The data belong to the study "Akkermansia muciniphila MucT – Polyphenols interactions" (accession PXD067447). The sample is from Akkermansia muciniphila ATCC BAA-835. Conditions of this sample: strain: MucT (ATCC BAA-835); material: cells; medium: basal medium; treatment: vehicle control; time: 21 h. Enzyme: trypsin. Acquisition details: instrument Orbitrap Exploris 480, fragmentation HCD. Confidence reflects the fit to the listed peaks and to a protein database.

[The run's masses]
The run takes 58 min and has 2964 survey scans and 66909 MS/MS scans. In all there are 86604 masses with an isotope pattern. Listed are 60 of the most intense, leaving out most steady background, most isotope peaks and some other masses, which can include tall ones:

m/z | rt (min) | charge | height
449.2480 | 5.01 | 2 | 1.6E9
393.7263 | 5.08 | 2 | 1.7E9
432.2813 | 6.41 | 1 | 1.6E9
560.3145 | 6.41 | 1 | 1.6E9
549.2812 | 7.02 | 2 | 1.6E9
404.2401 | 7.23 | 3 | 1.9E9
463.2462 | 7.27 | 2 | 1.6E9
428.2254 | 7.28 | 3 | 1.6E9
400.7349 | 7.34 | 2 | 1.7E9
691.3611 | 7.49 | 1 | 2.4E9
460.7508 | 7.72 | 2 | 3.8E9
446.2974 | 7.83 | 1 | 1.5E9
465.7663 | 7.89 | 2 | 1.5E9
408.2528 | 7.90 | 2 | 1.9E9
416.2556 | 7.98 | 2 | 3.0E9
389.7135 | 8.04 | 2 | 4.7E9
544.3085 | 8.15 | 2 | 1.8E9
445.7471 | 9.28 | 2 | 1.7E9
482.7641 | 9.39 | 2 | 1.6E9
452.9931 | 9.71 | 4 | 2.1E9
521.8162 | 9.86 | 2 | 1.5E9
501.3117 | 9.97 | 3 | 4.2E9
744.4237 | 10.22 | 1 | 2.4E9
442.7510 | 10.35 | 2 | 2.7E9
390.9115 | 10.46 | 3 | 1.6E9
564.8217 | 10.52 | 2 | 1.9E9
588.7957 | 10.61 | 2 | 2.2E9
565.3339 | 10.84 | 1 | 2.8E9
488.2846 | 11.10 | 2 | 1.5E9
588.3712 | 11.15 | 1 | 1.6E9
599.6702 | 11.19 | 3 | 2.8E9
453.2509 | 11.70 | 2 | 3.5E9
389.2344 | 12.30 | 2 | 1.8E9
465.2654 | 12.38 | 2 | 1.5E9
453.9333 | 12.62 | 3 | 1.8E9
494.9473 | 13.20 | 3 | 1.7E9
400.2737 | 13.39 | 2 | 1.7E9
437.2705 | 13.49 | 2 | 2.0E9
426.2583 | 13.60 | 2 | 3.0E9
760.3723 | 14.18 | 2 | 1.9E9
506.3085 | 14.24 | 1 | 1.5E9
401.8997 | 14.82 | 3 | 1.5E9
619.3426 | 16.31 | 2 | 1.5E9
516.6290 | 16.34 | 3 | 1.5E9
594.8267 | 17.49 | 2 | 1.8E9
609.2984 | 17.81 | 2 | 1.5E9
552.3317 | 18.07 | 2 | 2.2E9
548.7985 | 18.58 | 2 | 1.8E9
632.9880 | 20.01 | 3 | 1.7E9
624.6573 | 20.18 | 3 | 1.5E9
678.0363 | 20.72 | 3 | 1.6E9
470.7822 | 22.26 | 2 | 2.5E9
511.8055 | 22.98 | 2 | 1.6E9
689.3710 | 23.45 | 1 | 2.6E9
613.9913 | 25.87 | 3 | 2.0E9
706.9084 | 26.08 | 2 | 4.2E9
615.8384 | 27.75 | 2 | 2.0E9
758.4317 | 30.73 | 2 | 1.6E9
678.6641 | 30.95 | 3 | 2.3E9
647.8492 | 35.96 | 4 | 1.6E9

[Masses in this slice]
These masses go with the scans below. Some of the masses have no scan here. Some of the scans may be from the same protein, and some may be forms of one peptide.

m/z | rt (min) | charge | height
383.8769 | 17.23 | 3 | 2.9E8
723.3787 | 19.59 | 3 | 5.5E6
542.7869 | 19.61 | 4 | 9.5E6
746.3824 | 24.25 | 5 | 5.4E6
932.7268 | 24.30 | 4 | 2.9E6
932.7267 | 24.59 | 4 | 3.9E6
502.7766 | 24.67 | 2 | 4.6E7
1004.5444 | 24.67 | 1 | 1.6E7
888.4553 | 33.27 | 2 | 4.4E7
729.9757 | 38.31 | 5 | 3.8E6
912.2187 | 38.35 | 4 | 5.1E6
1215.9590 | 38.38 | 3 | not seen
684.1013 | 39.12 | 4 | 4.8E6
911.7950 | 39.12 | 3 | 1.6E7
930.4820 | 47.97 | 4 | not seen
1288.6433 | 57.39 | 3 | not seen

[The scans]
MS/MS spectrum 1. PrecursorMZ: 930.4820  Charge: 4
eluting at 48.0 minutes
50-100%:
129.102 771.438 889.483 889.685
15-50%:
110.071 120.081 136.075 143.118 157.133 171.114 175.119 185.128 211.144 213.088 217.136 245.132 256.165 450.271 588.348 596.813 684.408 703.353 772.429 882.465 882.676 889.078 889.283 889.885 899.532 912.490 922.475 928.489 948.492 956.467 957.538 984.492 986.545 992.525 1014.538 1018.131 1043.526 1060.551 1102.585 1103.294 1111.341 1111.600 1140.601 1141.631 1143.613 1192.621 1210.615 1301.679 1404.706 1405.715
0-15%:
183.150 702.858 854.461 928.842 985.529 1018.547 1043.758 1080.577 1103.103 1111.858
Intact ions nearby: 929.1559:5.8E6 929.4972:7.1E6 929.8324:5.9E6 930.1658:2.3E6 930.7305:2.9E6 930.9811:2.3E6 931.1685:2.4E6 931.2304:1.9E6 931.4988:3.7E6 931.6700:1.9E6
Proposed sequence: GLLTQDMVKLMAPSPIIFACANPDPEITYQDAKK (low)
Peak annotations: {"1192.621": "y10", "596.813": "y10²⁺", "1404.706": "y12", "702.858": "y12²⁺", "171.114": "b2", "986.545": "b9", "1301.679": "b12", "129.102": "y1-H2O", "143.118": "a2", "120.081": "imm(F)", "136.075": "imm(Y)", "703.353": "y12²⁺+i", "1405.715": "y12+i"}

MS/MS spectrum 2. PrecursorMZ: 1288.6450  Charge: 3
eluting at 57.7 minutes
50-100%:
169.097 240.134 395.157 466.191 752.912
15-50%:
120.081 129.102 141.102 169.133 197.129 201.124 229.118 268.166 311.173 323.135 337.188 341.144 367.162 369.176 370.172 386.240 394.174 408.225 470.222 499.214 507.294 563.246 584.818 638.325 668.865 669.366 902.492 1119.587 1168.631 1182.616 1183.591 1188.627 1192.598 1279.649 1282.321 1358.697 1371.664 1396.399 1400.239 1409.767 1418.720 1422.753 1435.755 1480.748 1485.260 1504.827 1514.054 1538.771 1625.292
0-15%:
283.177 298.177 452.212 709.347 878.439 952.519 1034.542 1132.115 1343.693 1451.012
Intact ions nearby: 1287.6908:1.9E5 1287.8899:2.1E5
Proposed sequence: M(+15.99)SFDIRLDALQYHSQPRPGKVETLPCKPCFSQR (low)
Peak annotations: {"369.176": "y6²⁺", "1279.649": "y11", "1435.755": "y25²⁺", "1343.693": "b23²⁺", "1400.239": "b24²⁺", "120.081": "imm(F)"}

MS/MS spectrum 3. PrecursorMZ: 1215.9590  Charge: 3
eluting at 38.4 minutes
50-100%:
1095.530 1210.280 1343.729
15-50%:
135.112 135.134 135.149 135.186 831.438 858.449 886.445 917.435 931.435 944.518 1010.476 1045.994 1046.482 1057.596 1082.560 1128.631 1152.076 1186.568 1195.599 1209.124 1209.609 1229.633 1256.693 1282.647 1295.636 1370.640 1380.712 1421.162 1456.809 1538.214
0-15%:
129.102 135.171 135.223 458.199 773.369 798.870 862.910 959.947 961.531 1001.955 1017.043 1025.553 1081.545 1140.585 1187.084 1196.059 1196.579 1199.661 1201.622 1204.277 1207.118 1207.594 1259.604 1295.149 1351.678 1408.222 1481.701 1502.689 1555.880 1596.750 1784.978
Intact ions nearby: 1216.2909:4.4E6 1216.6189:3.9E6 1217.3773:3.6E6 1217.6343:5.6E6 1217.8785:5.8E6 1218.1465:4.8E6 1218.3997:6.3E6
Proposed sequence: LREEMNIPVFHDDQHGTAVISGAALLNAAELTGR (high)
Peak annotations: {"831.438": "y8", "944.518": "y9", "1057.596": "y10", "1128.631": "y11", "1199.661": "y12", "1256.693": "y13", "1343.729": "y14", "1456.809": "y15", "1555.880": "y16", "1784.978": "y19", "961.531": "y20²⁺", "1025.553": "y21²⁺", "1140.585": "y23²⁺", "1209.124": "y24²⁺", "1282.647": "y25²⁺", "1380.712": "y27²⁺", "773.369": "b6", "886.445": "b7", "1082.560": "b9", "1229.633": "b10", "1481.701": "b12", "1596.750": "b13", "798.870": "b13²⁺", "862.910": "b14²⁺", "931.435": "b15²⁺", "959.947": "b16²⁺", "1010.476": "b17²⁺", "1045.994": "b18²⁺", "1095.530": "b19²⁺", "1152.076": "b20²⁺", "1195.599": "b21²⁺", "1259.604": "b23²⁺", "1295.149": "b24²⁺", "1351.678": "b25²⁺", "1408.222": "b26²⁺", "1017.043": "y21-NH3²⁺", "1001.955": "b17-NH3²⁺", "1186.568": "b21-H2O²⁺", "1187.084": "b21-NH3²⁺", "858.449": "a7", "1210.280": "precursor-NH3³⁺"}

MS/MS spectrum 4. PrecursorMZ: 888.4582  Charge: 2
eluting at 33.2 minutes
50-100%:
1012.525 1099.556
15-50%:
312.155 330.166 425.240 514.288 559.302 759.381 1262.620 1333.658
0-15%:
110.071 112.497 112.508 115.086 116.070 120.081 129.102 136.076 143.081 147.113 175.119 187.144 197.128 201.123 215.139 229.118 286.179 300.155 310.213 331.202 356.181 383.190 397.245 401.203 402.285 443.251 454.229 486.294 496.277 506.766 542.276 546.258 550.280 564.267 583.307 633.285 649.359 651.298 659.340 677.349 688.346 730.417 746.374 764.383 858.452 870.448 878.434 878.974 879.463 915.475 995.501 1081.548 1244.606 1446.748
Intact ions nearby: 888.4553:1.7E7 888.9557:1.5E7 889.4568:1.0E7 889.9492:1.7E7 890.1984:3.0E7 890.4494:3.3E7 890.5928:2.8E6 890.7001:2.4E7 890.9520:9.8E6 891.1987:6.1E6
Proposed sequence: DLTLAYSPGVAEPC(+71.04)LR (medium)
Peak annotations: {"175.119": "y1", "559.302": "y4", "688.346": "y5", "759.381": "y6", "858.452": "y7", "915.475": "y8", "1012.525": "y9", "506.766": "y9²⁺", "1099.556": "y10", "550.280": "y10²⁺", "1262.620": "y11", "1333.658": "y12", "1446.748": "y13", "229.118": "b2", "330.166": "b3", "443.251": "b4", "514.288": "b5", "677.349": "b6", "764.383": "b7", "542.276": "y4-NH3", "995.501": "y9-NH3", "1081.548": "y10-H2O", "1244.606": "y11-H2O", "312.155": "b3-H2O", "425.240": "b4-H2O", "496.277": "b5-H2O", "659.340": "b6-H2O", "746.374": "b7-H2O", "201.123": "a2", "486.294": "a5", "649.359": "a6", "187.144": "int LT-CO", "197.128": "int LT-H2O", "215.139": "int LT", "286.179": "int TLA", "300.155": "int VAE", "454.229": "int PGVAE", "136.076": "imm(Y)"}

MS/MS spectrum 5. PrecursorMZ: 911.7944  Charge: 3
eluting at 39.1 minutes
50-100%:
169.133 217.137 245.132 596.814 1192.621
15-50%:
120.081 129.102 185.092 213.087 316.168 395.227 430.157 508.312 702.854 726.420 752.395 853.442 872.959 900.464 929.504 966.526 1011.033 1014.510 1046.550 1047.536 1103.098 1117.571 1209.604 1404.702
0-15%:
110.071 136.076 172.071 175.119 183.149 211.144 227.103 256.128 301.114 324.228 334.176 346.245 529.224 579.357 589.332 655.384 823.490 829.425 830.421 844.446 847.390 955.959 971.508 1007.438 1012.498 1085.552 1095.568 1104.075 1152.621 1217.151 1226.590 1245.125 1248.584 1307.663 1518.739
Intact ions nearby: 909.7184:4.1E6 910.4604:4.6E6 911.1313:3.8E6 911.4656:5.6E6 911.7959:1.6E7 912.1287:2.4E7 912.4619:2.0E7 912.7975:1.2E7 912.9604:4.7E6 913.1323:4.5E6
Proposed sequence: LMAPSPIIFACANPDPEITYQDAKK (high)
Peak annotations: {"346.245": "y3", "589.332": "y5", "752.395": "y6", "853.442": "y7", "966.526": "y8", "1095.568": "y9", "1192.621": "y10", "596.814": "y10²⁺", "1404.702": "y12", "702.854": "y12²⁺", "1518.739": "y13", "955.959": "y17²⁺", "1012.498": "y18²⁺", "1117.571": "y20²⁺", "1209.604": "y22²⁺", "1245.125": "y23²⁺", "830.421": "y23³⁺", "245.132": "b2", "316.168": "b3", "129.102": "y1-H2O", "217.137": "a2", "183.149": "int PI-CO", "185.092": "int PS", "211.144": "int PI", "213.087": "int PD", "227.103": "int PE", "256.128": "int APS", "324.228": "int PII", "395.227": "int PSPI", "508.312": "int PSPII", "655.384": "int PSPIIF", "120.081": "imm(F)", "136.076": "imm(Y)"}

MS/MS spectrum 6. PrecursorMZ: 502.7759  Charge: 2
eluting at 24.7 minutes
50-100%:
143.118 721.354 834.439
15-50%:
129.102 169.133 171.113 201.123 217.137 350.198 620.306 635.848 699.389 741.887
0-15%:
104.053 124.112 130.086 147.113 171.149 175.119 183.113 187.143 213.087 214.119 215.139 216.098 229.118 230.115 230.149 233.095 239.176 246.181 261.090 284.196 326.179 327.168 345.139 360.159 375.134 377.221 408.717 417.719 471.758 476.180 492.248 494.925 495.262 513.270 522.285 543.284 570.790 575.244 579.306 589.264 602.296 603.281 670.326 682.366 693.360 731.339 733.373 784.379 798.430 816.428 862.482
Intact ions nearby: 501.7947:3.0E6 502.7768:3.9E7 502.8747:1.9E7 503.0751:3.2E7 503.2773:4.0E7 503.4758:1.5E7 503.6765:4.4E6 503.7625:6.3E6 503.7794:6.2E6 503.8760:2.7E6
Proposed sequence: GLLTQDMVK (high)
Peak annotations: {"147.113": "y1", "246.181": "y2", "377.221": "y3", "492.248": "y4", "620.306": "y5", "721.354": "y6", "834.439": "y7", "417.719": "y7²⁺", "171.113": "b2", "284.196": "b3", "129.102": "y1-H2O", "130.086": "y1-NH3", "602.296": "y5-H2O", "603.281": "y5-NH3", "816.428": "y7-H2O", "408.717": "y7-H2O²⁺", "143.118": "a2", "187.143": "int LT-CO", "215.139": "int LT", "230.115": "int TQ", "345.139": "int TQD", "375.134": "int QDM", "476.180": "int TQDM", "104.053": "imm(M)"}

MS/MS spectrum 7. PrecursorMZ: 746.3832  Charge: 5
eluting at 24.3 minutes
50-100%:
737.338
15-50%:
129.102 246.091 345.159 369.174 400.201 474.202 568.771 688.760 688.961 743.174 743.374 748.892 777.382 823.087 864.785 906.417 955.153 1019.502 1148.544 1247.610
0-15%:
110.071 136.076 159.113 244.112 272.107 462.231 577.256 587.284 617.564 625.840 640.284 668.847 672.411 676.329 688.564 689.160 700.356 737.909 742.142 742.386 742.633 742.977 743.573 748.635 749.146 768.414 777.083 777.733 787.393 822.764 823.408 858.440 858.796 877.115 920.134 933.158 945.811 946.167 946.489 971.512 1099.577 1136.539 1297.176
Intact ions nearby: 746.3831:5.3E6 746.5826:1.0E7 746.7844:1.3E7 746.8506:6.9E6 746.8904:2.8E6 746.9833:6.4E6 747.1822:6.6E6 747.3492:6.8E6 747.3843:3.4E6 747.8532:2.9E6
Proposed sequence: SSDIRLDALQYHSQPRPGKVETLPC(+71.04)KPCFSQR (very low)
Peak annotations: {"640.284": "y5", "737.338": "y6", "369.174": "y6²⁺", "1136.539": "y9", "568.771": "y9²⁺", "777.083": "y20³⁺", "822.764": "y21³⁺", "877.115": "y22³⁺", "1019.502": "y26³⁺", "688.564": "y29⁵⁺", "787.393": "b7", "858.440": "b8", "971.512": "b9", "1099.577": "b10", "700.356": "b12²⁺", "864.785": "b23³⁺", "955.153": "b25³⁺", "742.977": "precursor-NH3⁵⁺", "400.201": "int PC(+71.04)K", "110.071": "imm(H)", "136.076": "imm(Y)", "688.760": "y29⁵⁺+i", "688.961": "y29⁵⁺+2i", "689.160": "y29⁵⁺+3i", "743.174": "precursor-NH3⁵⁺+i", "743.374": "precursor-NH3⁵⁺+2i", "743.573": "precursor-NH3⁵⁺+3i"}

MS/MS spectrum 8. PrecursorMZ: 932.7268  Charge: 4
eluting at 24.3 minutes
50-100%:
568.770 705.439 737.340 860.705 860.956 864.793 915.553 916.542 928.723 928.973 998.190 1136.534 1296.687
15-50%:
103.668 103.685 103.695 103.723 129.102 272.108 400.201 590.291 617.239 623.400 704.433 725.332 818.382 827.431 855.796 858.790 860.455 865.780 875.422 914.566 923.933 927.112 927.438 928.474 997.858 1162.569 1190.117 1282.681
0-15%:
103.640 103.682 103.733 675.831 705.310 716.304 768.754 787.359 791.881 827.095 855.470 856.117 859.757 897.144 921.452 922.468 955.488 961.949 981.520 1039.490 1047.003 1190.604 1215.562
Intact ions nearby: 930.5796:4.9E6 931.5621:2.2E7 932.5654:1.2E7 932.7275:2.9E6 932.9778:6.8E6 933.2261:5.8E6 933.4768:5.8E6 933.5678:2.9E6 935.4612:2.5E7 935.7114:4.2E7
Proposed sequence: SSDIRLDALQYHSQPRPGKVETLPC(+71.04)KPCFSQR (low)
Peak annotations: {"737.340": "y6", "1039.490": "y8", "1136.534": "y9", "568.770": "y9²⁺", "675.831": "y11²⁺", "860.455": "y29⁴⁺", "827.095": "b22³⁺", "1296.687": "b23²⁺", "864.793": "b23³⁺", "897.144": "b24³⁺", "997.858": "b26³⁺", "922.468": "y16-NH3²⁺", "928.474": "precursor-NH3⁴⁺", "400.201": "int PC(+71.04)K", "827.431": "b22³⁺+i", "860.705": "y29⁴⁺+i", "860.956": "y29⁴⁺+2i", "928.723": "precursor-NH3⁴⁺+i", "928.973": "precursor-NH3⁴⁺+2i", "998.190": "b26³⁺+i"}

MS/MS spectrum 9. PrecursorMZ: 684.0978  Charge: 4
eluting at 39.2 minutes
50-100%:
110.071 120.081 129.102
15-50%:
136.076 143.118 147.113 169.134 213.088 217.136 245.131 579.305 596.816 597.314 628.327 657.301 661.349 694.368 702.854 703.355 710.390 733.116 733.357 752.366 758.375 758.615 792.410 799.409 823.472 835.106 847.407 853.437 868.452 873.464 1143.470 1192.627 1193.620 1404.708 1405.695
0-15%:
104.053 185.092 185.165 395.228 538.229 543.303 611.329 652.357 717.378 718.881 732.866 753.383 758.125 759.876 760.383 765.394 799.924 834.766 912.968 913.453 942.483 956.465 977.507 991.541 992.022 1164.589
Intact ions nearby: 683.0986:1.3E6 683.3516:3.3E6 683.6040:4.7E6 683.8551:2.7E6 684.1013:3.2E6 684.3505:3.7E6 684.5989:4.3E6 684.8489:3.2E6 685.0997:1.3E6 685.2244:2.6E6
The same neutral mass as scan 5, at another charge and at about the same time. The peaks in common include scan 5's b2, y7, y10, y10²⁺, y12 and y12²⁺.
Proposed sequence: LMAPSPIIFACANPDPEITYQDAKK (fairly high)
Peak annotations: {"147.113": "y1", "853.437": "y7", "1192.627": "y10", "596.816": "y10²⁺", "1404.708": "y12", "702.854": "y12²⁺", "759.876": "y13²⁺", "245.131": "b2", "597.314": "b6", "710.390": "b7", "823.472": "b8", "129.102": "y1-H2O", "579.305": "b6-H2O", "217.136": "a2", "395.228": "int PSPI", "104.053": "imm(M)", "120.081": "imm(F)", "136.076": "imm(Y)", "703.355": "y12²⁺+i", "760.383": "y13²⁺+i"}

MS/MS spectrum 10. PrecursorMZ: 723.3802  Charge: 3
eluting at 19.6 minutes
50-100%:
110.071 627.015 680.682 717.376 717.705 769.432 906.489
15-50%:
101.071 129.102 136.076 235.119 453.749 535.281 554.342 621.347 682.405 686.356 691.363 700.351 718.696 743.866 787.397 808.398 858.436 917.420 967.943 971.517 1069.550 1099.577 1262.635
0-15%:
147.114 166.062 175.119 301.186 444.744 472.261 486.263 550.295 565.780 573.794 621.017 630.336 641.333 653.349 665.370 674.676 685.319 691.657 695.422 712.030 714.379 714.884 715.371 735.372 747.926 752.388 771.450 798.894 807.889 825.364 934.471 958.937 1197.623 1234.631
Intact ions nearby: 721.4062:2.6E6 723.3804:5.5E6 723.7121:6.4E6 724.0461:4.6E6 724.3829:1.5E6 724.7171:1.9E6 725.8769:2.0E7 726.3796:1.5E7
Proposed sequence: SSDIRLDALQYHSQPRPGK (high)
Peak annotations: {"147.114": "y1", "301.186": "y3", "554.342": "y5", "682.405": "y6", "769.432": "y7", "906.489": "y8", "453.749": "y8²⁺", "1069.550": "y9", "535.281": "y9²⁺", "1197.623": "y10", "691.363": "y12²⁺", "627.015": "y16³⁺", "787.397": "b7", "858.436": "b8", "971.517": "b9", "486.263": "b9²⁺", "1099.577": "b10", "550.295": "b10²⁺", "1262.635": "b11", "700.351": "b12²⁺", "743.866": "b13²⁺", "807.889": "b14²⁺", "934.471": "b16²⁺", "129.102": "y1-H2O", "665.370": "y6-NH3", "444.744": "y8-H2O²⁺", "798.894": "b14-H2O²⁺", "717.376": "precursor-H2O³⁺", "717.705": "precursor-NH3³⁺", "101.071": "imm(Q)", "110.071": "imm(H)", "136.076": "imm(Y)"}

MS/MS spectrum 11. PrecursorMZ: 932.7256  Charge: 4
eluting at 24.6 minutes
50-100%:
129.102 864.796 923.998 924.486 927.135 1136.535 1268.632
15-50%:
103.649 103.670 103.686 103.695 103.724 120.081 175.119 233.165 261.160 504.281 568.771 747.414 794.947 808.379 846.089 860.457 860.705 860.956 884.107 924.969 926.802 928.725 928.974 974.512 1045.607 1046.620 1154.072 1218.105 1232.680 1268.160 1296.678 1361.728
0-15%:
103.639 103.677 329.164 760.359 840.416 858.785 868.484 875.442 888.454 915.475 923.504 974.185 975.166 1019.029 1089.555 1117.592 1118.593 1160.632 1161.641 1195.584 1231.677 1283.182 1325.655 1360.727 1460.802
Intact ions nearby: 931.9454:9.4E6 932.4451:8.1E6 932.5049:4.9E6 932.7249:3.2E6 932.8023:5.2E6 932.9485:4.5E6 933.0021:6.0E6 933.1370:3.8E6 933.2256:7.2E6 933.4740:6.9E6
Proposed sequence: SSDIRLDALQYHSQPRPGKVETLPCKPC(+71.04)FSQR (very low)
Peak annotations: {"175.119": "y1", "808.379": "y6", "1136.535": "y9", "568.771": "y9²⁺", "860.457": "y29⁴⁺", "1296.678": "b23²⁺", "864.796": "b23³⁺", "974.185": "b26³⁺", "840.416": "b8-H2O", "120.081": "imm(F)", "860.705": "y29⁴⁺+i", "860.956": "y29⁴⁺+2i", "974.512": "b26³⁺+i"}

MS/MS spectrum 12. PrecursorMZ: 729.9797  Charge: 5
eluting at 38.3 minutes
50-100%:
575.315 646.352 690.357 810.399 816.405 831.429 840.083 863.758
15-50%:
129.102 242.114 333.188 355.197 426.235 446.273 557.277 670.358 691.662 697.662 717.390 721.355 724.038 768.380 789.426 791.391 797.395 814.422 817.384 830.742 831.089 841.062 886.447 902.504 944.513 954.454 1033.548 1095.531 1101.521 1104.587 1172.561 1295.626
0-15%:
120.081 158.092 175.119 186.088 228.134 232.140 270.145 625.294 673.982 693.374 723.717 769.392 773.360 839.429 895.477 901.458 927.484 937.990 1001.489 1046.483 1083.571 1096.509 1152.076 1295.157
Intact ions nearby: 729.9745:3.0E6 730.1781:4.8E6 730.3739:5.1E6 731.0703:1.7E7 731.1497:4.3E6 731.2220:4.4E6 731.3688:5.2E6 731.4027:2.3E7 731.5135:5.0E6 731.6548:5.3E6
Same neutral mass as scan 3, in a different charge state and at about the same time. The peaks in common include scan 3's b6, b7, b19²⁺, b20²⁺, y8 and y9.
Proposed sequence: LREEMNIPVFHDDQHGTAVISGAALLNAAELTGR (fairly high)
Peak annotations: {"175.119": "y1", "232.140": "y2", "333.188": "y3", "446.273": "y4", "575.315": "y5", "646.352": "y6", "717.390": "y7", "831.429": "y8", "944.513": "y9", "773.360": "b6", "886.447": "b7", "673.982": "b17³⁺", "697.662": "b18³⁺", "1095.531": "b19²⁺", "1152.076": "b20²⁺", "768.380": "b20³⁺", "797.395": "b21³⁺", "816.405": "b22³⁺", "840.083": "b23³⁺", "863.758": "b24³⁺", "901.458": "b25³⁺", "158.092": "y1-NH3", "814.422": "y8-NH3", "927.484": "y9-NH3", "186.088": "int NA", "228.134": "int NI", "120.081": "imm(F)"}

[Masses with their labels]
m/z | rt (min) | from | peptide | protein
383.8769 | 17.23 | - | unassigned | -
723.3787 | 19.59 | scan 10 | SSDIRLDALQYHSQPRPGK | Malate dehydrogenase (Oxaloacetate-decarboxylating) (NADP(+)) (B2UPN7)
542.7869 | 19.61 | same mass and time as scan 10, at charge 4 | SSDIRLDALQYHSQPRPGK | Malate dehydrogenase (Oxaloacetate-decarboxylating) (NADP(+)) (B2UPN7)
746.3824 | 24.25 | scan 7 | SSDIRLDALQYHSQPRPGKVETLPC(+71.04)KPCFSQR (only a guess) | Malate dehydrogenase (Oxaloacetate-decarboxylating) (NADP(+)) (B2UPN7), if the peptide is right
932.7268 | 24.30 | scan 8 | SSDIRLDALQYHSQPRPGKVETLPC(+71.04)KPCFSQR (only a guess) | Malate dehydrogenase (Oxaloacetate-decarboxylating) (NADP(+)) (B2UPN7), if the peptide is right
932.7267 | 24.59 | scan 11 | SSDIRLDALQYHSQPRPGKVETLPCKPC(+71.04)FSQR (only a guess) | Malate dehydrogenase (Oxaloacetate-decarboxylating) (NADP(+)) (B2UPN7), if the peptide is right
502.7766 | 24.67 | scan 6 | GLLTQDMVK | Malate dehydrogenase (Oxaloacetate-decarboxylating) (NADP(+)) (B2UPN7)
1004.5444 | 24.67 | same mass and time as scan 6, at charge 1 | GLLTQDMVK | Malate dehydrogenase (Oxaloacetate-decarboxylating) (NADP(+)) (B2UPN7)
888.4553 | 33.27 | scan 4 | DLTLAYSPGVAEPC(+71.04)LR (uncertain) | Malate dehydrogenase (Oxaloacetate-decarboxylating) (NADP(+)) (B2UPN7), if the peptide is right
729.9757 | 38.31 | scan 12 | LREEMNIPVFHDDQHGTAVISGAALLNAAELTGR | Malate dehydrogenase (Oxaloacetate-decarboxylating) (NADP(+)) (B2UPN7)
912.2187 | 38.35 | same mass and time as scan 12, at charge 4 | LREEMNIPVFHDDQHGTAVISGAALLNAAELTGR | Malate dehydrogenase (Oxaloacetate-decarboxylating) (NADP(+)) (B2UPN7)
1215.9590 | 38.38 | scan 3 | LREEMNIPVFHDDQHGTAVISGAALLNAAELTGR | Malate dehydrogenase (Oxaloacetate-decarboxylating) (NADP(+)) (B2UPN7)
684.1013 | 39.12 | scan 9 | LMAPSPIIFACANPDPEITYQDAKK | Malate dehydrogenase (Oxaloacetate-decarboxylating) (NADP(+)) (B2UPN7)
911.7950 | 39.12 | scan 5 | LMAPSPIIFACANPDPEITYQDAKK | Malate dehydrogenase (Oxaloacetate-decarboxylating) (NADP(+)) (B2UPN7)
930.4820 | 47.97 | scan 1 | GLLTQDMVKLMAPSPIIFACANPDPEITYQDAKK (uncertain) | Malate dehydrogenase (Oxaloacetate-decarboxylating) (NADP(+)) (B2UPN7), if the peptide is right
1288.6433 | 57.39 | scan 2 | M(+15.99)SFDIRLDALQYHSQPRPGKVETLPCKPCFSQR (uncertain) | a variant or close relative of Malate dehydrogenase (Oxaloacetate-decarboxylating) (NADP(+)) (B2UPN7), if the peptide is right

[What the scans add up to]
- Scans 3, 5, 6, 9, 10 and 12: 4 peptides of Malate dehydrogenase (Oxaloacetate-decarboxylating) (NADP(+)) (Amuc_2106, B2UPN7). These scans cover residues 2-20, 150-183 and 264-297 of its 436 residues. Scans 1, 2, 4, 7, 8 and 11 may belong here too.